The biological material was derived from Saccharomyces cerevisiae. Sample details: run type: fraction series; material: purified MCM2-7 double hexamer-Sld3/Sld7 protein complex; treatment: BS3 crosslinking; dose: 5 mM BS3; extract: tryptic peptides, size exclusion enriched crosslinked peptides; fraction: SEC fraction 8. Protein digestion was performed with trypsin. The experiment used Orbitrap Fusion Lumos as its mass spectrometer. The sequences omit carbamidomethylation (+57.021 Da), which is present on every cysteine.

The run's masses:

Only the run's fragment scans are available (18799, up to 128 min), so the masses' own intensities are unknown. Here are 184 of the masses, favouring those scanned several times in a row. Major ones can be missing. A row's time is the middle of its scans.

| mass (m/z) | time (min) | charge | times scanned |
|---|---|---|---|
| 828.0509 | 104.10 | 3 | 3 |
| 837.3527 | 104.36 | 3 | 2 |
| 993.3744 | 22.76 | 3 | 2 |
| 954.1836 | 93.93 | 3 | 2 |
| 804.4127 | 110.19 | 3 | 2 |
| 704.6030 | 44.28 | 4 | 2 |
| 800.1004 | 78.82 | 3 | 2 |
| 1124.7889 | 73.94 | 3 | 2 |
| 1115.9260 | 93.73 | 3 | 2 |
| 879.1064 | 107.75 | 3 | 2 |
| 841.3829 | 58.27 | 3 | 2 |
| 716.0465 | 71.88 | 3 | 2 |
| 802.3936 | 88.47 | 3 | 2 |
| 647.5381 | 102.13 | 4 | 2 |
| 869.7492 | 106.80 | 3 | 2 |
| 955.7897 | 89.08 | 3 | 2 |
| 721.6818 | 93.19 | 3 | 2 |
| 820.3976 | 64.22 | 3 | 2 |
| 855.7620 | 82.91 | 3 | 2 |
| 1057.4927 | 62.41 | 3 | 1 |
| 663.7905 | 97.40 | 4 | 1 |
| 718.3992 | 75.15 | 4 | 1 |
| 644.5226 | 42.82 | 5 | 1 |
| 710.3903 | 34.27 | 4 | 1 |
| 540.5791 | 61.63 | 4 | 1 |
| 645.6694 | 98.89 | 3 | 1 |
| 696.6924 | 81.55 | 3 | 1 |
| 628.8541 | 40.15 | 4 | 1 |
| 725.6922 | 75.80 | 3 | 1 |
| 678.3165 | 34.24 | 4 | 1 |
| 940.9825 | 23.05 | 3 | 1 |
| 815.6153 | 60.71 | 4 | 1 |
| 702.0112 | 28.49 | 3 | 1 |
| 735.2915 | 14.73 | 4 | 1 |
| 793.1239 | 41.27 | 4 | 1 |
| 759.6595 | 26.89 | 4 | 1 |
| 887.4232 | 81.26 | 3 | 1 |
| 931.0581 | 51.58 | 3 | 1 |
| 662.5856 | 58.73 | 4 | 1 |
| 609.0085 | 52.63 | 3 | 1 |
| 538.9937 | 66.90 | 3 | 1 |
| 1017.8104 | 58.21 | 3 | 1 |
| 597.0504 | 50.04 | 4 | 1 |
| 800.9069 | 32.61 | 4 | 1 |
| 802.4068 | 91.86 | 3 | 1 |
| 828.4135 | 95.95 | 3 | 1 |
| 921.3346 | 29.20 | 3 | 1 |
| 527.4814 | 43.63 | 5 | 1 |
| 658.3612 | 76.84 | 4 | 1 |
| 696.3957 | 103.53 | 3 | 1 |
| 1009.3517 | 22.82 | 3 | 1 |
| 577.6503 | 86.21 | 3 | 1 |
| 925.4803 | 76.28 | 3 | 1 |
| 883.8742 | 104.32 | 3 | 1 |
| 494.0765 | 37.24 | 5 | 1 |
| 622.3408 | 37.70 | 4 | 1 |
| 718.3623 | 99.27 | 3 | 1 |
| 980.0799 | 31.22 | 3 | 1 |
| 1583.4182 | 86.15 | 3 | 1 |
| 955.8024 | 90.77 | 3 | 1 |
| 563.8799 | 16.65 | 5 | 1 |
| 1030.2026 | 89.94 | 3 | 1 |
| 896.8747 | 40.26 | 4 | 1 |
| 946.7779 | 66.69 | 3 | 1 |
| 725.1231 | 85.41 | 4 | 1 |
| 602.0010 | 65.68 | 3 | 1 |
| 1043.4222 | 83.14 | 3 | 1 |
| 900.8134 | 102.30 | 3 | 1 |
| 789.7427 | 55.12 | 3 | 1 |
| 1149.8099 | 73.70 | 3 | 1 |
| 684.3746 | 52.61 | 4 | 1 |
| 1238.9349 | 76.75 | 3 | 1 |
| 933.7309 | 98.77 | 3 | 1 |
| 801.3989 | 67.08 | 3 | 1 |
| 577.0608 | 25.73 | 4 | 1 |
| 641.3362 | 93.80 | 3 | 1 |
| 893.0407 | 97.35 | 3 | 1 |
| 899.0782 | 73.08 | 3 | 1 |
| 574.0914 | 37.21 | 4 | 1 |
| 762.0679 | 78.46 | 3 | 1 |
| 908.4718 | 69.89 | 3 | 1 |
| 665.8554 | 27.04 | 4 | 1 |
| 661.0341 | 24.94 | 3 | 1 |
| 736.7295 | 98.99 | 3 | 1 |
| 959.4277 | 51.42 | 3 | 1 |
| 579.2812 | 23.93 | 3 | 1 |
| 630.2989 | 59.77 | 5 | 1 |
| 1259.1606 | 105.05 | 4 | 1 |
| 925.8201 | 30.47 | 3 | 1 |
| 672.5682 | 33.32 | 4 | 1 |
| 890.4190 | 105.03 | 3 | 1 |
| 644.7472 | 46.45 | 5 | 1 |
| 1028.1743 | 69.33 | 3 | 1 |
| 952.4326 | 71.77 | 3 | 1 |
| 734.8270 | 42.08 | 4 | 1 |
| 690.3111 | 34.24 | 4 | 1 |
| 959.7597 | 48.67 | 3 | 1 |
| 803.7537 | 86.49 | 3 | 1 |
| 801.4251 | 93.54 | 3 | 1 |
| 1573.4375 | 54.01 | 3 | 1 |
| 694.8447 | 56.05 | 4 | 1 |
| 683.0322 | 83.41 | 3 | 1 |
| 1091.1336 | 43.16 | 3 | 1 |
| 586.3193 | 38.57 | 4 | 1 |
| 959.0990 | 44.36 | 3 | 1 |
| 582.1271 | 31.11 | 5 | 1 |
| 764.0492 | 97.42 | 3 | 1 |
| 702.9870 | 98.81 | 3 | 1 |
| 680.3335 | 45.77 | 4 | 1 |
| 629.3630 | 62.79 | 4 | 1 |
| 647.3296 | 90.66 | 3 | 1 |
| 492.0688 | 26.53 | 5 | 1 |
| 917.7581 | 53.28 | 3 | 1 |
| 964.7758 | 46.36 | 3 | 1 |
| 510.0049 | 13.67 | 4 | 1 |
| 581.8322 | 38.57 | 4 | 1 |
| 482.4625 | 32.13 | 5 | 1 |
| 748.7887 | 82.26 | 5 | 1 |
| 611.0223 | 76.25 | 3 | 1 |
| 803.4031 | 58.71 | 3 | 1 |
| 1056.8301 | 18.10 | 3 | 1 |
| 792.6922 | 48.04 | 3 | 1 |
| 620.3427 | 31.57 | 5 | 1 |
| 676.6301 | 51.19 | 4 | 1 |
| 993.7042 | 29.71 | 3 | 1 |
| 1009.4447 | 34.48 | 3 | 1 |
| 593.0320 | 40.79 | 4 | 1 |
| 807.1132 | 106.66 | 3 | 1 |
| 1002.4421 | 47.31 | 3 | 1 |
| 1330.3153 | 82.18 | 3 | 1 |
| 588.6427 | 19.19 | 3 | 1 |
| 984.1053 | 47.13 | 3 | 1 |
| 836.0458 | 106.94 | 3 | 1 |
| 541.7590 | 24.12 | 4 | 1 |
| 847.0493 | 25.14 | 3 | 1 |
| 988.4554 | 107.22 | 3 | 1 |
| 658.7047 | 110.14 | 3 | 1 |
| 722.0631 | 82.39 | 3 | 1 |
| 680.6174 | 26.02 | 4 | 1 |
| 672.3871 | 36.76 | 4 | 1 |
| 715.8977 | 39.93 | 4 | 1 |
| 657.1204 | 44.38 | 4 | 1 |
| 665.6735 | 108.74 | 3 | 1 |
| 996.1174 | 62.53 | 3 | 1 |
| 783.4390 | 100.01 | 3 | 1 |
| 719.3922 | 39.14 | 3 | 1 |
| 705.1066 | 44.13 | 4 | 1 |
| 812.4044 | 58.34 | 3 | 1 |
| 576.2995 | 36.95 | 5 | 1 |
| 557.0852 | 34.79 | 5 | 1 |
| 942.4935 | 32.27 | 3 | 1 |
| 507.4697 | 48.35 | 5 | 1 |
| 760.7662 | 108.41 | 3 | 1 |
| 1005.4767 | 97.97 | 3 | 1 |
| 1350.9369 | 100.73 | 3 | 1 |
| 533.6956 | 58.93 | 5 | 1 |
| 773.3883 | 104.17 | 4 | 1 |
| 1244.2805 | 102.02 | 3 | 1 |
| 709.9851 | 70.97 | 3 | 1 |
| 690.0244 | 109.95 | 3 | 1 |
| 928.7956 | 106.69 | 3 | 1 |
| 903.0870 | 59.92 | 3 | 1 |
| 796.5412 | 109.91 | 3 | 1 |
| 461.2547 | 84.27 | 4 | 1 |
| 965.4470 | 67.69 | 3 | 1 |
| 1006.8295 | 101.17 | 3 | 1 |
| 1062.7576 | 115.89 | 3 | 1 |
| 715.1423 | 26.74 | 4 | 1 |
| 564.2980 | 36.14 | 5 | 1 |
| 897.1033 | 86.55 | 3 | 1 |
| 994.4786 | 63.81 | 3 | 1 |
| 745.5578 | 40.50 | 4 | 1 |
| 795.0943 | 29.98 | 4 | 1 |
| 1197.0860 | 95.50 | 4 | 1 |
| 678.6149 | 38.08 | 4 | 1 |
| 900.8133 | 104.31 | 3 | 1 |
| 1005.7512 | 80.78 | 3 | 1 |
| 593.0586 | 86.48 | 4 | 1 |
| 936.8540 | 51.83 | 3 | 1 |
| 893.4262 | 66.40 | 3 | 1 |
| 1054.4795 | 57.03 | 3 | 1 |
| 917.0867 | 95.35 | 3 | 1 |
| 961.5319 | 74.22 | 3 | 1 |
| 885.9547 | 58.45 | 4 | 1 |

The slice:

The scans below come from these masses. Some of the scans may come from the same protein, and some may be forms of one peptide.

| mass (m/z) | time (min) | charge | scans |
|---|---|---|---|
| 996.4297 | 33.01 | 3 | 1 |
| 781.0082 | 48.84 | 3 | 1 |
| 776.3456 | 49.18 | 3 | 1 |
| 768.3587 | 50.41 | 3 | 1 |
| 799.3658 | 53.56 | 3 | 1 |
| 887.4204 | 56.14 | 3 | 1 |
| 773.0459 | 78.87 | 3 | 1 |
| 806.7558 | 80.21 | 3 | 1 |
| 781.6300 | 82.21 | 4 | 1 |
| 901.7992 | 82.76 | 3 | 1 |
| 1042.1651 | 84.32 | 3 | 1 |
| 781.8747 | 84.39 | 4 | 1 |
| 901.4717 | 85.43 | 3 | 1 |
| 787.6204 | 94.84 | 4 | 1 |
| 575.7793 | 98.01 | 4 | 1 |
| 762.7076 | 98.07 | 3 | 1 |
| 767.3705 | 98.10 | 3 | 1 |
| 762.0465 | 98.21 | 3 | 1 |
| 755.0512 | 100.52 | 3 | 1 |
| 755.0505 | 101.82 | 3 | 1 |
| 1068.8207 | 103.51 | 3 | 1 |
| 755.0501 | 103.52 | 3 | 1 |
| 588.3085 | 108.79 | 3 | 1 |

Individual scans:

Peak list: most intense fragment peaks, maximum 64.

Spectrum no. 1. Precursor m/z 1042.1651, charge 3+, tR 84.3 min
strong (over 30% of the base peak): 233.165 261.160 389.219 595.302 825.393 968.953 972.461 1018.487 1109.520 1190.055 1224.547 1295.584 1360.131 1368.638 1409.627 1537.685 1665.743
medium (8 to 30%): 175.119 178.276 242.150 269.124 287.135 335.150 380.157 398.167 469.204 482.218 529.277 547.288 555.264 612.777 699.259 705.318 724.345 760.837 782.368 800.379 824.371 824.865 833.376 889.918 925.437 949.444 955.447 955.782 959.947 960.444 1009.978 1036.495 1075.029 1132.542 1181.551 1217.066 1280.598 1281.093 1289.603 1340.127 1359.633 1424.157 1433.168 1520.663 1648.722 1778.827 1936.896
Proposed sequence: FLQGTQADDLVSAIQQNAN[+0.9840]HFTELFCR
How sure: almost certain
Source protein: DNA replication licensing factor MCM7 (MCM7, P38132)
Marked peaks:
175.119 y1
233.165 a2
242.150 internal LQ
261.160 b2
269.124 internal QGT-H2O
287.135 internal QGT
335.150 y2
389.219 b3
482.218 y3
529.277 b5-H2O
547.288 b5
555.264 y8++
595.302 y4
612.777 y9++
705.318 y11++
724.345 y5
760.837 y12-NH3++
824.371 y13-H2O++
824.865 y13-NH3++
825.393 y6
833.376 y13++
889.918 y14++
925.437 y15++
955.447 y25+++
955.782 y25+++ iso1
959.947 y16-H2O++
960.444 y16-NH3++
968.953 y16++
972.461 y7
1009.978 y17-NH3++
1018.487 y17++
1036.495 prec-NH3+++
1075.029 y18++
1109.520 y8
1132.542 y19++
1181.551 y20-NH3++
1190.055 y20++
1217.066 y21-NH3++
1224.547 y9
1280.598 y22-H2O++
1281.093 y22-NH3++
1289.603 y22++
1295.584 y10
1340.127 y23++
1359.633 y24-H2O++
1360.131 y24-NH3++
1368.638 y24++
1409.627 y11
1424.157 y25-NH3++
1520.663 y12-NH3
1537.685 y12
1648.722 y13-NH3
1665.743 y13
1778.827 y14
1936.896 y16

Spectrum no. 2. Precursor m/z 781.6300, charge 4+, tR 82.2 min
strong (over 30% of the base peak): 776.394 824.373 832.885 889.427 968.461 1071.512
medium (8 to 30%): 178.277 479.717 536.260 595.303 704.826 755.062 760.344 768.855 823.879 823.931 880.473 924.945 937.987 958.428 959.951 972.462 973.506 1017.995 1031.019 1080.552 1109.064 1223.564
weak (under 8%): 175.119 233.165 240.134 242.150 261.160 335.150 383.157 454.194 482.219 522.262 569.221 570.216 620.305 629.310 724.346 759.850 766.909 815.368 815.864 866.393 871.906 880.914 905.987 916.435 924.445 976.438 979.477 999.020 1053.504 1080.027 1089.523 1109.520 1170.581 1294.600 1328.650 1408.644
Relative to scan 1, this peptide measures about 0.98 Da lighter. The peaks in common include scan 1's b2, y1, y2, y3, y4, y5, y7 and y8. Shifted by that mass, divided by the ion's charge: that scan's y9 to 1223.564, y10 to 1294.600, y11 to 1408.644, y11++ to 704.826, y13++ to 832.885.
Proposed sequence: FLQGTQADDLVSAIQQNANHFTELFCR
How sure: almost certain
Source protein: DNA replication licensing factor MCM7 (MCM7, P38132)
Marked peaks:
175.119 y1
233.165 a2
242.150 internal LQ
261.160 b2
335.150 y2
482.219 y3
595.303 y4
704.826 y11++
724.346 y5
759.850 y12-H2O++
760.344 y12-NH3++
768.855 y12++
823.879 y13-H2O++
824.373 y13-NH3++
832.885 y13++
880.914 y14-NH3++
889.427 y14++
916.435 y15-NH3++
924.945 y15++
958.428 b9-H2O
959.951 y16-NH3++
968.461 y16++
972.462 y7
976.438 b9
1017.995 y17++
1071.512 b10-H2O
1089.523 b10
1109.520 y8
1170.581 b11-H2O
1223.564 y9
1294.600 y10
1328.650 b13-H2O
1408.644 y11

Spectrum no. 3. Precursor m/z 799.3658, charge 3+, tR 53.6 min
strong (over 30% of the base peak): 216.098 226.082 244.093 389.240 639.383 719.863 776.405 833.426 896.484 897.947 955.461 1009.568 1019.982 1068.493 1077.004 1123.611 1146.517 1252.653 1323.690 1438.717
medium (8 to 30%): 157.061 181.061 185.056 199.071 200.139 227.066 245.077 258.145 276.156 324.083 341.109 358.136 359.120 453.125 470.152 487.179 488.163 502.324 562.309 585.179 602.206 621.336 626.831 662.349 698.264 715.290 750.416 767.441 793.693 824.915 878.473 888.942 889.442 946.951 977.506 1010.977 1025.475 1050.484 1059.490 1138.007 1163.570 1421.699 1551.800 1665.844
Proposed sequence: NENEDENLDAENIEQHLLEK
How sure: almost certain
Source protein: DNA replication licensing factor MCM7 (MCM7, P38132)
Marked peaks:
216.098 a2
226.082 b2-H2O
227.066 b2-NH3
244.093 b2
245.077 internal ED
258.145 y2-H2O
276.156 y2
341.109 b3-NH3
358.136 b3
359.120 internal NED
389.240 y3
470.152 b4-NH3
487.179 b4
488.163 internal ENED
502.324 y4
562.309 y9++
585.179 b5-NH3
602.206 b5
626.831 y10++
639.383 y5
662.349 y11++
719.863 y12++
750.416 y6-NH3
767.441 y6
776.405 y13++
793.693 prec-NH3+++
824.915 y14-NH3++
833.426 y14++
878.473 y7-H2O
888.942 y15-H2O++
889.442 y15-NH3++
896.484 y7
897.947 y15++
946.951 y16-NH3++
955.461 y16++
1009.568 y8
1010.977 y17-H2O++
1019.982 y17++
1068.493 y18-NH3++
1077.004 y18++
1123.611 y9
1252.653 y10
1323.690 y11
1421.699 y12-NH3
1438.717 y12
1551.800 y13
1665.844 y14

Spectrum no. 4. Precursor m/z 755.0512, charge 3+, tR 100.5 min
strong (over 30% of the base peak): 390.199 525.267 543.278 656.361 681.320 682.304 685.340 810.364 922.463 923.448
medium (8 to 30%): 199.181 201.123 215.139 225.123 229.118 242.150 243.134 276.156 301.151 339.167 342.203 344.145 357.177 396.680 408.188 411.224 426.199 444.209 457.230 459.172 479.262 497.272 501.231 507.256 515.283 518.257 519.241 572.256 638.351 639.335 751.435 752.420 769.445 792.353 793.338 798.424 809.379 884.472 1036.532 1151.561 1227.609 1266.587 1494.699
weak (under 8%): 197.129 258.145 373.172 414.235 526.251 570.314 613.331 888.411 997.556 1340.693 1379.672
Proposed sequence: ELNSVIIDLDDILQYQ[+0.9840]NEK
How sure: highly likely
Alternatives: ELNSVIIDLDDILQ[+0.9840]YQNEK - less likely
Source protein: DNA replication licensing factor MCM7 (MCM7, P38132)
Marked peaks, assuming the first:
201.123 internal ID-CO
215.139 a2
225.123 b2-H2O
229.118 internal ID
242.150 internal LQ
243.134 b2
258.145 y2-H2O
276.156 y2
301.151 internal NSV
339.167 b3-H2O
342.203 internal IID
344.145 internal DLD
357.177 b3
373.172 y3-NH3
390.199 y3
396.680 y6-H2O++
414.235 internal LNSV
426.199 b4-H2O
444.209 b4
457.230 internal IDLD
459.172 internal DLDD
501.231 y4-H2O
515.283 a5
519.241 y4
525.267 b5-H2O
526.251 b5-NH3
543.278 b5
638.351 b6-H2O
639.335 b6-NH3
656.361 b6
682.304 y5
751.435 b7-H2O
752.420 b7-NH3
769.445 b7
792.353 y6-H2O
793.338 y6-NH3
810.364 y6
884.472 b8
923.448 y7
997.556 b9
1036.532 y8
1151.561 y9
1227.609 b11
1266.587 y10
1340.693 b12
1379.672 y11
1494.699 y12

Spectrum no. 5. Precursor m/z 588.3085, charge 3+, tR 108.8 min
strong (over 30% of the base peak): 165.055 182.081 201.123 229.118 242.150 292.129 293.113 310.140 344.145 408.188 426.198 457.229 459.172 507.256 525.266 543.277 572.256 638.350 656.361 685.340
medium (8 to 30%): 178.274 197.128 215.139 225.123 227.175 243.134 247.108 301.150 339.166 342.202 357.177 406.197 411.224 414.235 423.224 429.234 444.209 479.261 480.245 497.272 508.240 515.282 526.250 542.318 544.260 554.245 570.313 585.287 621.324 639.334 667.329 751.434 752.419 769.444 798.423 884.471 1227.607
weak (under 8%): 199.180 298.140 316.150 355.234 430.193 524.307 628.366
Against scan 4, the neutral mass is about 500.23 Da lighter. Shared peaks include that scan's b2, b3, b4, b5, b6, b7, b8 and b11. Shifted by that mass: that scan's y5 to 182.081 (y1 here), y6 to 310.140 (y2 here), y7 to 423.224 (y3 here).
Proposed sequence: ELNSVIIDLDDILQY
How sure: almost certain
Source protein: DNA replication licensing factor MCM7 (MCM7, P38132)
Marked peaks:
182.081 y1
199.180 internal II-CO
201.123 internal ID-CO
215.139 a2
225.123 b2-H2O
227.175 internal II
229.118 internal ID
242.150 internal LQ
243.134 b2
292.129 y2-H2O
293.113 y2-NH3
301.150 internal NSV
310.140 y2
339.166 b3-H2O
342.202 internal IID
344.145 internal DLD
355.234 internal ILQ
357.177 b3
406.197 y3-NH3
414.235 internal LNSV
423.224 y3
426.198 b4-H2O
444.209 b4
457.229 internal IDLD
459.172 internal DLDD
515.282 a5
525.266 b5-H2O
526.250 b5-NH3
543.277 b5
628.366 a6
638.350 b6-H2O
639.334 b6-NH3
656.361 b6
751.434 b7-H2O
752.419 b7-NH3
769.444 b7
884.471 b8
1227.607 b11

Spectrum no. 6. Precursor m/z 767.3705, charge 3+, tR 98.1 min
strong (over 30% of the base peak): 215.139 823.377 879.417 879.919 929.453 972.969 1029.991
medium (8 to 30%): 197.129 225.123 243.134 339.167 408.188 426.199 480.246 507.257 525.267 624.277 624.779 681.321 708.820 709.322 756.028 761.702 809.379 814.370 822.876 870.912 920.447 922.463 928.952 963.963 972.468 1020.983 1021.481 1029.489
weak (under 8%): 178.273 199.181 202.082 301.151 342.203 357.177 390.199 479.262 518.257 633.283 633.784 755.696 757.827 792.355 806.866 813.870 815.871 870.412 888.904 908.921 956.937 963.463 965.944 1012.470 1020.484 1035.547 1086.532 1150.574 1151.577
Against scan 4, the neutral mass is about 36.96 Da heavier. Shared peaks include scan 4's b2, b3 and y3.
Proposed sequence: ELNSVIIDLDDILQYQNEK and a calcium ion in place of two protons (+37.947 Da), position not fixed by the fragments
How sure: highly likely
Source protein: DNA replication licensing factor MCM7 (MCM7, P38132)
Marked peaks:
202.082 internal NS
215.139 a2
225.123 b2-H2O
243.134 b2
301.151 internal NSV
339.167 b3-H2O
342.203 internal IID
357.177 b3
390.199 y3
426.199 b4-H2O
518.257 y4
525.267 b5-H2O
681.321 y5
708.820 y11++
709.322 y11++ iso1
757.827 y12-NH3++
761.702 prec-NH3+++
792.355 y6-NH3
809.379 y6
813.870 y13-H2O++
814.370 y13-NH3++
822.876 y13++
823.377 y13++ iso1
870.412 y14-H2O++
870.912 y14-NH3++
879.417 y14++
920.447 y15-NH3++
922.463 y7
928.952 y15++
963.463 y16-H2O++
963.963 y16-NH3++
972.468 y16++
1020.484 y17-H2O++
1020.983 y17-NH3++
1021.481 y17-NH3++ iso1
1029.489 y17++
1035.547 y8

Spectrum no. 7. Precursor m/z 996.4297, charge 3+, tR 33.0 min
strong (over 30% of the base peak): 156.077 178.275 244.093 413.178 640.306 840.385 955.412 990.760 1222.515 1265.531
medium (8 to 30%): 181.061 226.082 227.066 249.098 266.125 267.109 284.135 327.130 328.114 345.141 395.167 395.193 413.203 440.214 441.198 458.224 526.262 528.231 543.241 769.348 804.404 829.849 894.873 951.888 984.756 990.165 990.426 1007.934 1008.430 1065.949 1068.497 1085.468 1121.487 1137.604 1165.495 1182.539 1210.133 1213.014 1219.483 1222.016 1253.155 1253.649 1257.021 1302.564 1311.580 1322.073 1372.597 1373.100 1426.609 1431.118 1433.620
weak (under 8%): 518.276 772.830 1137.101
Proposed sequence: QDTLSSDATRNENEDENLDAENIEQH
How sure: almost certain
Source protein: DNA replication licensing factor MCM7 (MCM7, P38132)
Marked peaks:
156.077 y1
226.082 b2-H2O
227.066 b2-NH3
244.093 b2
266.125 y2-H2O
267.109 y2-NH3
284.135 y2
327.130 b3-H2O
328.114 b3-NH3
345.141 b3
395.167 y3-H2O
413.178 y3
440.214 b4-H2O
441.198 b4-NH3
458.224 b4
526.262 y4
528.231 b5-NH3
640.306 y5
769.348 y6
772.830 b14-NH3++
829.849 b15-H2O++
840.385 y7
951.888 b17-NH3++
955.412 y8
990.426 prec-H2O+++
990.760 prec-NH3+++
1007.934 b18-H2O++
1008.430 b18-NH3++
1068.497 y9
1085.468 y18++
1182.539 y10
1213.014 y21-H2O++
1222.016 y21++
1222.515 b22-H2O++
1257.021 y22-NH3++
1265.531 y22++
1311.580 y11
1322.073 y23++
1372.597 y24++
1373.100 y24++ iso1
1426.609 y12

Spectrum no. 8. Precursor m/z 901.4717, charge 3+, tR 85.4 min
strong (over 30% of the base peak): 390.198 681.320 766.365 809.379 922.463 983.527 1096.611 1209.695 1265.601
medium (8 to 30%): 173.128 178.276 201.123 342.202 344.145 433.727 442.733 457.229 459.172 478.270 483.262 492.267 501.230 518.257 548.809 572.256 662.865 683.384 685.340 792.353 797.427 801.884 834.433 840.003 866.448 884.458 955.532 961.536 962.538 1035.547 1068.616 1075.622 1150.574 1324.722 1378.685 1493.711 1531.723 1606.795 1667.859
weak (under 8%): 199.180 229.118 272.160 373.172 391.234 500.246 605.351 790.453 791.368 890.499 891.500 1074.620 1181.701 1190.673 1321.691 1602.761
Compared with scan 6, this peptide measures about 402.30 Da heavier. Recurring here: scan 6's y3, y4, y5, y6, y7 and y8.
Proposed sequence: VANRELNSVIIDLDDILQYQNEK
How sure: almost certain
Source protein: DNA replication licensing factor MCM7 (MCM7, P38132)
Marked peaks:
201.123 internal ID-CO
229.118 internal ID
342.202 internal IID
344.145 internal DLD
373.172 y3-NH3
390.198 y3
433.727 b8-H2O++
442.733 b8++
457.229 internal IDLD
459.172 internal DLDD
483.262 b9-H2O++
492.267 b9++
500.246 y4-H2O
501.230 y4-NH3
518.257 y4
548.809 b10++
605.351 b11++
662.865 b12++
681.320 y5
683.384 b6
791.368 y6-H2O
792.353 y6-NH3
797.427 b7
809.379 y6
834.433 b15++
866.448 b8-H2O
884.458 b8
922.463 y7
955.532 a9
983.527 b9
1035.547 y8
1068.616 a10
1096.611 b10
1150.574 y9
1181.701 a11
1209.695 b11
1265.601 y10
1324.722 b12
1378.685 y11
1493.711 y12
1606.795 y13
1667.859 b15

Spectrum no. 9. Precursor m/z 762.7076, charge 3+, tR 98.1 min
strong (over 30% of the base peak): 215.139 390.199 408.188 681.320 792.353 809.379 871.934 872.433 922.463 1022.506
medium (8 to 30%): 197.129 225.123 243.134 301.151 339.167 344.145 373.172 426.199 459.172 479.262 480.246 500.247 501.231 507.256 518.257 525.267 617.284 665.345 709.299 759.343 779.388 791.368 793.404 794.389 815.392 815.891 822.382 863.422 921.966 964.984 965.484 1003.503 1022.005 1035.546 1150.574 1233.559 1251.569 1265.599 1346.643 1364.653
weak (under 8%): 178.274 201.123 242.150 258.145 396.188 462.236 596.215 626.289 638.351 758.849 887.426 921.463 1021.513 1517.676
Against scan 6, this peptide measures about 13.99 Da lighter. Recurring here: scan 6's b2, y3, y4, y5, y6, y7 and y8. Shifted by that mass, divided by the ion's charge: scan 6's y14++ to 872.433, y15++ to 921.966, y16++ to 965.484, y17++ to 1022.506.
Proposed sequence: ELNSVIIDLDDILQYQNEK + an aluminium ion in place of three protons (+23.958 Da) (site open)
How sure: highly likely
Source protein: DNA replication licensing factor MCM7 (MCM7, P38132)
Marked peaks:
215.139 a2
225.123 b2-H2O
242.150 internal LQ
243.134 b2
258.145 y2-H2O
301.151 internal NSV
339.167 b3-H2O
344.145 internal LDD
373.172 y3-NH3
390.199 y3
396.188 y6-H2O++
426.199 b4-H2O
500.247 y4-H2O
501.231 y4-NH3
518.257 y4
525.267 b5-H2O
638.351 b6-H2O
681.320 y5
759.343 y12++
791.368 y6-H2O
792.353 y6-NH3
809.379 y6
863.422 y14-H2O++
872.433 y14++
921.966 y15++
922.463 y7
965.484 y16++
1003.503 b9-H2O
1021.513 b9
1022.506 y17++
1035.546 y8
1150.574 y9
1233.559 b11-H2O
1251.569 b11
1265.599 y10
1346.643 b12-H2O
1364.653 b12
1517.676 y12

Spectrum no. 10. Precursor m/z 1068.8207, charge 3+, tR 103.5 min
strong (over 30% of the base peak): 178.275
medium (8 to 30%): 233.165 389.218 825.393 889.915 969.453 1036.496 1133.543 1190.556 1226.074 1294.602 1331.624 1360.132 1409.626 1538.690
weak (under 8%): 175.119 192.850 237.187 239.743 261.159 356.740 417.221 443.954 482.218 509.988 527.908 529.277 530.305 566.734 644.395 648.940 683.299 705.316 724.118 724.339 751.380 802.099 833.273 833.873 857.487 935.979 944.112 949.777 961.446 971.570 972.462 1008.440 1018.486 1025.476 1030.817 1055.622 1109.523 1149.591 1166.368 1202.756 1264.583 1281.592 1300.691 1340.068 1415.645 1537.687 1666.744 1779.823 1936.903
Against scan 1, this peptide measures about 79.97 Da heavier. The peaks in common include scan 1's y5, y6, y7, y8, y11, y11++, y12 and y14++.
Proposed sequence: FLQGTQADDLVS[+79.9663]AIQQN[+0.9840]ANHFTELFCR
How sure: highly likely
Source protein: DNA replication licensing factor MCM7 (MCM7, P38132)
Marked peaks:
175.119 y1
233.165 a2
261.159 b2
389.218 b3
482.218 y3
529.277 b5-H2O
705.316 y11++
724.339 y5
825.393 y6
889.915 y14++
972.462 y7
1109.523 y8
1294.602 y10
1409.626 y11
1537.687 y12
1538.690 y12 iso1

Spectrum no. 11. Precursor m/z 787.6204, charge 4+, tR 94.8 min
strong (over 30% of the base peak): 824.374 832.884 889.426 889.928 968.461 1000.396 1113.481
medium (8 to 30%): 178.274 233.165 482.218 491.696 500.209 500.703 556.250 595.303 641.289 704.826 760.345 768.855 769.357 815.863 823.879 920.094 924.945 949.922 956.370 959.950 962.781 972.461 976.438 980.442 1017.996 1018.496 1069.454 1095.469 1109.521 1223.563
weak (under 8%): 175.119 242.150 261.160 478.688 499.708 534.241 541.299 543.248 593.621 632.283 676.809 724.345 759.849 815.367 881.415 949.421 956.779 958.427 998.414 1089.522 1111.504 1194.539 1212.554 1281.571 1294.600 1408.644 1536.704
Compared with scan 2, this peptide measures about 23.96 Da heavier. Recurring here: that scan's y11, y11++, y12++, y13++, y14++, y15++, y16++ and y17++. Shifted by that mass: that scan's b9 to 1000.396, b10 to 1113.481.
Proposed sequence: FLQGTQADDLVSAIQQNANHFTELFCR with an aluminium ion in place of three protons (+23.958 Da) (unlocalised)
How sure: highly likely
Source protein: DNA replication licensing factor MCM7 (MCM7, P38132)
Marked peaks:
175.119 y1
233.165 a2
242.150 internal LQ
261.160 b2
482.218 y3
595.303 y4
704.826 y11++
724.345 y5
759.849 y12-H2O++
760.345 y12-NH3++
768.855 y12++
769.357 y12++ iso1
823.879 y13-H2O++
824.374 y13-NH3++
832.884 y13++
889.426 y14++
889.928 y14++ iso1
924.945 y15++
959.950 y16-NH3++
968.461 y16++
972.461 y7
1000.396 b9
1017.996 y17++
1018.496 y17++ iso1
1095.469 b10-H2O
1109.521 y8
1113.481 b10
1194.539 b11-H2O
1212.554 b11
1223.563 y9
1281.571 b12-H2O
1294.600 y10
1408.644 y11
1536.704 y12

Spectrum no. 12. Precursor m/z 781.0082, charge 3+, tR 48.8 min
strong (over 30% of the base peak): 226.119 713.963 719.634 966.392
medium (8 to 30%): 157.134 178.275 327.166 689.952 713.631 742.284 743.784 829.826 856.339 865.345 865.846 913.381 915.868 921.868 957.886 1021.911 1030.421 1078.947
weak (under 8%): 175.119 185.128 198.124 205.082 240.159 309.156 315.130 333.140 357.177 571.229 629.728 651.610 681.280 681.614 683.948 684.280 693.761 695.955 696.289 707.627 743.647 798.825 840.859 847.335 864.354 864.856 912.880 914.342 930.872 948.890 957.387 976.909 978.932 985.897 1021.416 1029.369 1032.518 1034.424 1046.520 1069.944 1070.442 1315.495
Proposed sequence: LAPQTTASANASAQDSDIDLQDA with a calcium ion in place of two protons (+37.947 Da); the site is not settled
How sure: about even
Source protein: a variant or close relative of DNA replication licensing factor MCM7 (MCM7, P38132), if the peptide is right
Marked peaks:
157.134 a2
185.128 b2
205.082 y2
315.130 y3-H2O
333.140 y3
719.634 y21+++
914.342 y8
1029.369 y9
1315.495 y12

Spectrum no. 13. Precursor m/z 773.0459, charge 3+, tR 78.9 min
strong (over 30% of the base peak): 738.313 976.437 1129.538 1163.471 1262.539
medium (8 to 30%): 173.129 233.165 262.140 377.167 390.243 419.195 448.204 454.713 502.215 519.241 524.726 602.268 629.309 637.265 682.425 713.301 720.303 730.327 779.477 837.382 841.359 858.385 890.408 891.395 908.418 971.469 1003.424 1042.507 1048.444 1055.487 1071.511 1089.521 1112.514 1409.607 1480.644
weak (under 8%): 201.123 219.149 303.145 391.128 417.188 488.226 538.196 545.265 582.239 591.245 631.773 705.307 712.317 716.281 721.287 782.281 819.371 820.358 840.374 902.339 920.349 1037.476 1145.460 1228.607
Against scan 2, the neutral mass is about 806.38 Da lighter. Recurring here: that scan's b9 and b10. Shifted by that mass: scan 2's y8 to 303.145 (y2 here), y9 to 417.188 (y3 here), y10 to 488.226 (y4 here), y11 to 602.268 (y5 here).
Proposed sequence: FLQGTQADDLVSAIQQNANHF
How sure: almost certain
Source protein: DNA replication licensing factor MCM7 (MCM7, P38132)
Marked peaks:
233.165 a2
303.145 y2
417.188 y3
488.226 y4
602.268 y5
713.301 y6-NH3
730.327 y6
841.359 y7-NH3
858.385 y7
971.469 y8
976.437 b9
1042.507 y9
1071.511 b10-H2O
1089.521 b10
1112.514 y10-NH3
1129.538 y10
1228.607 y11

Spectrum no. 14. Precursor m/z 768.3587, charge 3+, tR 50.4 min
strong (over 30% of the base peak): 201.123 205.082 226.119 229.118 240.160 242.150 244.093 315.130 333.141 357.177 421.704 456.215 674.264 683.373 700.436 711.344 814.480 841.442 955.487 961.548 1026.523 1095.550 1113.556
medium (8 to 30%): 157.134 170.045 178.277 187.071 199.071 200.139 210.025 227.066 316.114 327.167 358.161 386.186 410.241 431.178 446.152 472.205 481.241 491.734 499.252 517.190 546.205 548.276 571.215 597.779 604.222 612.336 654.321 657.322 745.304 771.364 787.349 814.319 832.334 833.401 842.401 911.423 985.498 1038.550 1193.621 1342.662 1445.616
Proposed sequence: LAPQTTASANASAQDSDIDLQDA
How sure: highly likely
Source protein: a variant or close relative of DNA replication licensing factor MCM7 (MCM7, P38132)
Marked peaks:
157.134 a2
187.071 y2-H2O
205.082 y2
315.130 y3-H2O
316.114 y3-NH3
327.167 internal PQT
333.141 y3
357.177 internal DLQ
410.241 b4
431.178 internal DSDI
446.152 internal QDSD
472.205 internal DLQD
499.252 internal PQTTA
612.336 b6
683.373 b7
841.442 b9
955.487 b10
1026.523 b11
1095.550 b12-H2O
1113.556 b12
1445.616 y14-NH3

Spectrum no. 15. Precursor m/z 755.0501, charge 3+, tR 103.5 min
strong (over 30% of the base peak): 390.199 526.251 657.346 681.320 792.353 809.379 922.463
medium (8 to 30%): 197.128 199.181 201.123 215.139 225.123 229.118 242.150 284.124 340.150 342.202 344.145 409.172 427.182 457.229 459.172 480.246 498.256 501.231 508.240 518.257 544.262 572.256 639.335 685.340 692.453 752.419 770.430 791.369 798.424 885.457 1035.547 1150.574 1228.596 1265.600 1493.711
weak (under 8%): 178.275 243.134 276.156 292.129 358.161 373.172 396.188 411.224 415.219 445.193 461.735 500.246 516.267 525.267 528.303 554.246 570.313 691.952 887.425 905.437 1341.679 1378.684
The same precursor as scan 4, but 3 min later. A modification may sit on another residue here, which would move the fragments between the two sites. The peaks in common include scan 4's b2, y2 and y3.
Proposed sequence: ELN[+0.9840]SVIIDLDDILQYQNEK
How sure: almost certain
Source protein: DNA replication licensing factor MCM7 (MCM7, P38132)
Marked peaks:
201.123 internal LN[+0.9840]-CO
215.139 a2
225.123 b2-H2O
229.118 internal LN[+0.9840]
242.150 internal LQ
243.134 b2
276.156 y2
292.129 internal QY
340.150 b3-H2O
342.202 internal IID
344.145 internal DLD
358.161 b3
373.172 y3-NH3
390.199 y3
396.188 y6-H2O++
415.219 internal LN[+0.9840]SV
427.182 b4-H2O
445.193 b4
457.229 internal IDLD
459.172 internal DLDD
461.735 y7++
500.246 y4-H2O
501.231 y4-NH3
516.267 a5
518.257 y4
526.251 b5-H2O
544.262 b5
639.335 b6-H2O
657.346 b6
681.320 y5
752.419 b7-H2O
770.430 b7
791.369 y6-H2O
792.353 y6-NH3
809.379 y6
885.457 b8
905.437 y7-NH3
922.463 y7
1035.547 y8
1150.574 y9
1228.596 b11
1265.600 y10
1341.679 b12
1378.684 y11
1493.711 y12

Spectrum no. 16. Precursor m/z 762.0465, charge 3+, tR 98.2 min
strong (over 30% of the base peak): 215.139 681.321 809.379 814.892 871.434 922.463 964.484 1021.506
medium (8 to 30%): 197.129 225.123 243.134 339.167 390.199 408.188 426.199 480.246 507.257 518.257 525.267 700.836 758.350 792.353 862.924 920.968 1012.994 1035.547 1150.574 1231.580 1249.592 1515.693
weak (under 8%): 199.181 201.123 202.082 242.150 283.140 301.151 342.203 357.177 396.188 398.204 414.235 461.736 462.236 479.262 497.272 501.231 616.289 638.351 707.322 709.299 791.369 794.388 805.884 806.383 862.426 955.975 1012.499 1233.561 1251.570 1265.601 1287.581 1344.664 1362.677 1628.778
Relative to scan 9, the neutral mass is about 1.98 Da lighter. Shared peaks include scan 9's b2, y3, y4, y5, y6, y7, y8 and y9. Shifted by that mass, divided by the ion's charge: that scan's b11 to 1249.592, b12 to 1362.677, y12 to 1515.693, y12++ to 758.350, y14++ to 871.434.
Proposed sequence: ELNSVIIDLDDILQYQNEK, carrying a sodium ion in place of a proton (+21.982 Da) at an undetermined site
How sure: highly likely
Source protein: DNA replication licensing factor MCM7 (MCM7, P38132)
Marked peaks:
202.082 internal NS
215.139 a2
225.123 b2-H2O
242.150 internal LQ
243.134 b2
283.140 internal NSV-H2O
301.151 internal NSV
339.167 b3-H2O
342.203 internal IID
357.177 b3
390.199 y3
396.188 y6-H2O++
414.235 internal LNSV
426.199 b4-H2O
461.736 y7++
462.236 y7++ iso1
501.231 y4-NH3
518.257 y4
525.267 b5-H2O
638.351 b6-H2O
681.321 y5
700.836 y11++
758.350 y12++
791.369 y6-H2O
792.353 y6-NH3
805.884 y13-H2O++
806.383 y13-NH3++
809.379 y6
814.892 y13++
862.426 y14-H2O++
862.924 y14-NH3++
871.434 y14++
920.968 y15++
922.463 y7
955.975 y16-NH3++
964.484 y16++
1012.499 y17-H2O++
1012.994 y17-NH3++
1021.506 y17++
1035.547 y8
1150.574 y9
1231.580 b11-H2O
1249.592 b11
1287.581 y10
1344.664 b12-H2O
1362.677 b12
1515.693 y12
1628.778 y13

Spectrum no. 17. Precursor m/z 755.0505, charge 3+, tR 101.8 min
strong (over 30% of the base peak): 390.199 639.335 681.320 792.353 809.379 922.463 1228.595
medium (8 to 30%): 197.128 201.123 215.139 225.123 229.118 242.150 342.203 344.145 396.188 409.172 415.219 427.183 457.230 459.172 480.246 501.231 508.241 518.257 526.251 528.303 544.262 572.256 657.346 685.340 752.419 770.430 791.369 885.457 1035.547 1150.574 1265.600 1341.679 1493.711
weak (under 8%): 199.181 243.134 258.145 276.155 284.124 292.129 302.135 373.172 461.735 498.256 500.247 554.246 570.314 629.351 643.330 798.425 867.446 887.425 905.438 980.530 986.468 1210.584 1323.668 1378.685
Same precursor as scan 15, but 2 min earlier. The peaks in common include scan 15's y6, y7, y7++, y8, y9, y10, y11 and y12.
Proposed sequence: ELN[+0.9840]SVIIDLDDILQYQNEK
How sure: highly likely
Source protein: DNA replication licensing factor MCM7 (MCM7, P38132)
Marked peaks:
201.123 internal LN[+0.9840]-CO
215.139 a2
225.123 b2-H2O
229.118 internal LN[+0.9840]
242.150 internal LQ
243.134 b2
258.145 y2-H2O
276.155 y2
284.124 internal N[+0.9840]SV-H2O
292.129 internal QY
302.135 internal N[+0.9840]SV
342.203 internal IID
344.145 internal DLD
373.172 y3-NH3
390.199 y3
396.188 y6-H2O++
415.219 internal LN[+0.9840]SV
427.183 b4-H2O
457.230 internal IDLD
459.172 internal DLDD
461.735 y7++
500.247 y4-H2O
501.231 y4-NH3
518.257 y4
526.251 b5-H2O
544.262 b5
629.351 a6
639.335 b6-H2O
657.346 b6
681.320 y5
752.419 b7-H2O
770.430 b7
791.369 y6-H2O
792.353 y6-NH3
809.379 y6
867.446 b8-H2O
885.457 b8
905.438 y7-NH3
922.463 y7
980.530 b9-H2O
1035.547 y8
1150.574 y9
1210.584 b11-H2O
1228.595 b11
1265.600 y10
1323.668 b12-H2O
1341.679 b12
1378.685 y11
1493.711 y12

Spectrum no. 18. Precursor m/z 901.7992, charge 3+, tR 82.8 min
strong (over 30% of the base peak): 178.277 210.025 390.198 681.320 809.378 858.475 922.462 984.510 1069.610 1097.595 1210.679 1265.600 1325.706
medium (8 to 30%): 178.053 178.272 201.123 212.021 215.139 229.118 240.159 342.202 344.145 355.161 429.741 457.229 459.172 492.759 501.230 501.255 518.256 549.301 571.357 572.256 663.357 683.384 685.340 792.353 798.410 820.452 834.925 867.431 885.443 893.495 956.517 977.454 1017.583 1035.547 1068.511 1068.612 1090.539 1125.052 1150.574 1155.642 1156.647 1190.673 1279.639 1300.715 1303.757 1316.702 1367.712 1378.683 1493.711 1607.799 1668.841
Relative to scan 8, this peptide measures about 0.98 Da heavier. The peaks in common include scan 8's y5, y6, y7, y8, y9, y10, y11 and y12. Moved by the same mass, divided by the ion's charge: scan 8's b7 to 798.410, b8 to 885.443, b9 to 984.510, b9++ to 492.759, b10 to 1097.595.
Proposed sequence: VANRELN[+0.9840]SVIIDLDDILQYQNEK
How sure: almost certain
Source protein: DNA replication licensing factor MCM7 (MCM7, P38132)
Marked peaks:
201.123 internal LN[+0.9840]-CO
229.118 internal LN[+0.9840]
342.202 internal IID
344.145 internal DLD
390.198 y3
457.229 internal IDLD
459.172 internal DLDD
492.759 b9++
501.230 y4-NH3
518.256 y4
549.301 b10++
663.357 b12++
681.320 y5
683.384 b6
792.353 y6-NH3
798.410 b7
809.378 y6
834.925 b15++
867.431 b8-H2O
885.443 b8
922.462 y7
956.517 a9
984.510 b9
1035.547 y8
1097.595 b10
1150.574 y9
1210.679 b11
1265.600 y10
1325.706 b12
1378.683 y11
1493.711 y12
1668.841 b15

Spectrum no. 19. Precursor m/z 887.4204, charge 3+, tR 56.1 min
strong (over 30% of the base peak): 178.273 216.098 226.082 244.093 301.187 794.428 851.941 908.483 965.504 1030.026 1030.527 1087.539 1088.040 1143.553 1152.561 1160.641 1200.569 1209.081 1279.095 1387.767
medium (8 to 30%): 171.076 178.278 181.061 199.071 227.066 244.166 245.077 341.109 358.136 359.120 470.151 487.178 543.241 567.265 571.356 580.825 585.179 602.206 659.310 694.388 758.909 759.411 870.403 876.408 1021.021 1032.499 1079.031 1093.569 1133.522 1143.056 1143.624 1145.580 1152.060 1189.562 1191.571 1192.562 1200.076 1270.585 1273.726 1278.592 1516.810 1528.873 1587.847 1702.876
Proposed sequence: NENEDENLDAENIE[-18.0106]QHLLEKGPK
How sure: about even
Alternatives: NENEDENLDAENIEQHLLE[-18.0106]KGPK - about even
Source protein: DNA replication licensing factor MCM7 (MCM7, P38132)
Marked peaks, assuming the first:
216.098 a2
226.082 b2-H2O
227.066 b2-NH3
244.093 b2
244.166 y2
245.077 internal ED
301.187 y3
341.109 b3-NH3
358.136 b3
359.120 internal NED
470.151 b4-NH3
487.178 b4
580.825 y10++
585.179 b5-NH3
602.206 b5
694.388 y12++
758.909 y13++
759.411 y13++ iso1
794.428 y14++
851.941 y15++
908.483 y16++
965.504 y17++
1021.021 y18-H2O++
1030.026 y18++
1030.527 y18++ iso1
1079.031 y19-NH3++
1087.539 y19++
1088.040 y19++ iso1
1143.056 y20-H2O++
1143.553 y20-NH3++
1143.624 y10-NH3
1152.060 y20++
1152.561 y20++ iso1
1160.641 y10
1200.076 y21-H2O++
1200.569 y21-NH3++
1209.081 y21++
1273.726 y11
1387.767 y12
1516.810 y13
1587.847 y14
1702.876 y15

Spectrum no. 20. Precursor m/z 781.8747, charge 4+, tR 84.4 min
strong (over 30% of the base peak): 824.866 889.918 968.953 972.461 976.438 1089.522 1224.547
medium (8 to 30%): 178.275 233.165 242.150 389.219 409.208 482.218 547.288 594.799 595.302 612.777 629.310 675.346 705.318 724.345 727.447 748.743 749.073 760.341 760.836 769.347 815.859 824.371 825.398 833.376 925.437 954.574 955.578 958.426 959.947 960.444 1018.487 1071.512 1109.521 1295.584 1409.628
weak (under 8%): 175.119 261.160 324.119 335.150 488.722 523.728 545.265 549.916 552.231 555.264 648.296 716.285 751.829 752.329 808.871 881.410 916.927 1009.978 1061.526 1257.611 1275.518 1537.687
Same neutral mass as scan 1, at another charge and at about the same time. Recurring here: that scan's y11, y11++, y12, y13++, y14++, y15++, y16++ and y17++.
Proposed sequence: FLQGTQADDLVSAIQQNAN[+0.9840]HFTELFCR
How sure: almost certain
Source protein: DNA replication licensing factor MCM7 (MCM7, P38132)
Marked peaks:
175.119 y1
233.165 a2
242.150 internal LQ
261.160 b2
335.150 y2
389.219 b3
482.218 y3
547.288 b5
555.264 y8++
595.302 y4
612.777 y9++
648.296 y10++
675.346 b6
705.318 y11++
724.345 y5
760.341 y12-H2O++
760.836 y12-NH3++
769.347 y12++
824.371 y13-H2O++
824.866 y13-NH3++
825.398 y6
833.376 y13++
881.410 y14-NH3++
889.918 y14++
916.927 y15-NH3++
925.437 y15++
958.426 b9-H2O
959.947 y16-H2O++
960.444 y16-NH3++
968.953 y16++
972.461 y7
976.438 b9
1009.978 y17-NH3++
1018.487 y17++
1061.526 a10
1071.512 b10-H2O
1089.522 b10
1109.521 y8
1224.547 y9
1257.611 b12-H2O
1295.584 y10
1409.628 y11
1537.687 y12

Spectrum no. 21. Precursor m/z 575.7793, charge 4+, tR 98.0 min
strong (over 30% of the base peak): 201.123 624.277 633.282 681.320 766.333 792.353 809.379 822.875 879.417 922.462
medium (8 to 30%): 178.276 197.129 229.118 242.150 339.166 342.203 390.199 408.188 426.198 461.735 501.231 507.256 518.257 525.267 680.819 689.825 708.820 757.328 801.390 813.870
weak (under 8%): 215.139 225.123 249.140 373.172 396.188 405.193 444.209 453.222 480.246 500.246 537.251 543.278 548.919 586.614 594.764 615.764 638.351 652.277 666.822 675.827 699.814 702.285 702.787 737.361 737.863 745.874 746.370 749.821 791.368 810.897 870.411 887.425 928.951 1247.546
Same neutral mass as scan 6, at another charge and at about the same time. Shared peaks include scan 6's y4, y5, y6, y7, y11++, y13++, y14++ and y15++.
Proposed sequence: ELNSVIIDLDDILQYQNEK + a calcium ion in place of two protons (+37.947 Da) (site open)
How sure: highly likely
Source protein: DNA replication licensing factor MCM7 (MCM7, P38132)
Marked peaks:
201.123 internal ID-CO
215.139 a2
225.123 b2-H2O
229.118 internal ID
242.150 internal LQ
339.166 b3-H2O
342.203 internal IID
373.172 y3-NH3
390.199 y3
396.188 y6-H2O++
405.193 y6++
426.198 b4-H2O
444.209 b4
453.222 y7-NH3++
461.735 y7++
500.246 y4-H2O
501.231 y4-NH3
518.257 y4
525.267 b5-H2O
543.278 b5
594.764 y9++
638.351 b6-H2O
652.277 y10++
681.320 y5
699.814 y11-H2O++
708.820 y11++
757.328 y12-H2O++
766.333 y12++
791.368 y6-H2O
792.353 y6-NH3
809.379 y6
813.870 y13-H2O++
822.875 y13++
870.411 y14-H2O++
879.417 y14++
922.462 y7
928.951 y15++
1247.546 b11-H2O

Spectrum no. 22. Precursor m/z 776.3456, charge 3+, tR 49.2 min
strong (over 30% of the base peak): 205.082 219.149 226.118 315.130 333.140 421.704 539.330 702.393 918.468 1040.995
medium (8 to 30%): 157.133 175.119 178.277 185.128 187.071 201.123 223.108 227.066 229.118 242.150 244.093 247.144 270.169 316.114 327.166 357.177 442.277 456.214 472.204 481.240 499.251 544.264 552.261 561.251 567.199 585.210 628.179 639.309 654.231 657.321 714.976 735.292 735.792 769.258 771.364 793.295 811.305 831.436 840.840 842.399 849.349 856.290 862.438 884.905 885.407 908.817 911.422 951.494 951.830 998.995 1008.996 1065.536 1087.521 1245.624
Proposed sequence: LAPQTTASANASAQDSDIDLQDA and an aluminium ion in place of three protons (+23.958 Da), position not fixed by the fragments
How sure: about even
Source protein: a variant or close relative of DNA replication licensing factor MCM7 (MCM7, P38132), if the peptide is right
Marked peaks:
157.133 a2
185.128 b2
187.071 y2-H2O
205.082 y2
315.130 y3-H2O
316.114 y3-NH3
333.140 y3
567.199 y5-H2O
585.210 y5
714.976 y21+++

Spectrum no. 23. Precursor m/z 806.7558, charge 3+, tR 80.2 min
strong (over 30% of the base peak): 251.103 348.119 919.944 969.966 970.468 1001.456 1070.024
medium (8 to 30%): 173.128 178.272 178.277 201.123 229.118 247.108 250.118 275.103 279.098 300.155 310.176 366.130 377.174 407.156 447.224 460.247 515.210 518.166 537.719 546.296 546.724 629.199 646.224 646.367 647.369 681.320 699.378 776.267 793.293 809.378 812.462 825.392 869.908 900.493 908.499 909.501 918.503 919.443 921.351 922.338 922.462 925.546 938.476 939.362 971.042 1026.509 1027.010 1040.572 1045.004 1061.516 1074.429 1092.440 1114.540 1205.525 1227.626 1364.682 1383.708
Against scan 8, the neutral mass is about 284.15 Da lighter. The peaks in common include scan 8's y5, y6 and y7. Shifted by that mass: scan 8's b9 to 699.378 (b6 here), b10 to 812.462 (b7 here), b11 to 925.546 (b8 here), b12 to 1040.572 (b9 here), b15 to 1383.708 (b12 here).
Proposed sequence: RELNSVIIDLDDILQYQNEK
How sure: highly likely
Source protein: DNA replication licensing factor MCM7 (MCM7, P38132)
Marked peaks:
681.320 y5
699.378 b6
809.378 y6
812.462 b7
922.462 y7
925.546 b8
1040.572 b9
1383.708 b12

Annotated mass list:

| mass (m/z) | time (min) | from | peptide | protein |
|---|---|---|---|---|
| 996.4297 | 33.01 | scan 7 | QDTLSSDATRNENEDENLDAENIEQH | MCM7 |
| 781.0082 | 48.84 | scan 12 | LAPQTTASANASAQDSDIDLQDA plus a calcium ion in place of two protons (+37.947 Da), site not determined (only a guess) | a variant or close relative of MCM7, if the peptide is right |
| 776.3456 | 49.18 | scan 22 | LAPQTTASANASAQDSDIDLQDA and an aluminium ion in place of three protons (+23.958 Da), position not fixed by the fragments (only a guess) | a variant or close relative of MCM7, if the peptide is right |
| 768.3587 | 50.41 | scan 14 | LAPQTTASANASAQDSDIDLQDA | a variant or close relative of MCM7 |
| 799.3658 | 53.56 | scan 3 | NENEDENLDAENIEQHLLEK | MCM7 |
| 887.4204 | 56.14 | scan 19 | NENEDENLDAENIE[-18.0106]QHLLEKGPK (site uncertain) | MCM7 |
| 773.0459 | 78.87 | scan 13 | FLQGTQADDLVSAIQQNANHF | MCM7 |
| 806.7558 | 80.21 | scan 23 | RELNSVIIDLDDILQYQNEK | MCM7 |
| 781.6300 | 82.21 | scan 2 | FLQGTQADDLVSAIQQNANHFTELFCR | MCM7 |
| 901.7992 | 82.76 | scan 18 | VANRELN[+0.9840]SVIIDLDDILQYQNEK | MCM7 |
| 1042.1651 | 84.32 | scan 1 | FLQGTQADDLVSAIQQNAN[+0.9840]HFTELFCR | MCM7 |
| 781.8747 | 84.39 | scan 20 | FLQGTQADDLVSAIQQNAN[+0.9840]HFTELFCR | MCM7 |
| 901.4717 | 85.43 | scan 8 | VANRELNSVIIDLDDILQYQNEK | MCM7 |
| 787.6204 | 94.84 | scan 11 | FLQGTQADDLVSAIQQNANHFTELFCR + an aluminium ion in place of three protons (+23.958 Da) (site open) | MCM7 |
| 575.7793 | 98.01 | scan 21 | ELNSVIIDLDDILQYQNEK plus a calcium ion in place of two protons (+37.947 Da), site not determined | MCM7 |
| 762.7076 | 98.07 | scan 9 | ELNSVIIDLDDILQYQNEK plus an aluminium ion in place of three protons (+23.958 Da), site not determined | MCM7 |
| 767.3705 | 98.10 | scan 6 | ELNSVIIDLDDILQYQNEK with a calcium ion in place of two protons (+37.947 Da); the site is not settled | MCM7 |
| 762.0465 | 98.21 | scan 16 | ELNSVIIDLDDILQYQNEK and a sodium ion in place of a proton (+21.982 Da), position not fixed by the fragments | MCM7 |
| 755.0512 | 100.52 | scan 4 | ELNSVIIDLDDILQYQ[+0.9840]NEK (site uncertain) | MCM7 |
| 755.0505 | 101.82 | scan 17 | ELN[+0.9840]SVIIDLDDILQYQNEK | MCM7 |
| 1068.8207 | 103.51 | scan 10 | FLQGTQADDLVS[+79.9663]AIQQN[+0.9840]ANHFTELFCR | MCM7 |
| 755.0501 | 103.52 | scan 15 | ELN[+0.9840]SVIIDLDDILQYQNEK | MCM7 |
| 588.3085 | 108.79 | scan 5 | ELNSVIIDLDDILQY | MCM7 |

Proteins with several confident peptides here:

- Scans 1, 2, 3, 4, 5, 6, 7, 8, 9, 10, 11, 13, 14, 15, 16, 17, 18, 19, 20, 21 and 23: 10 peptides of DNA replication licensing factor MCM7 (MCM7, P38132) or of its close relatives. Scans 12 and 22 may belong here too.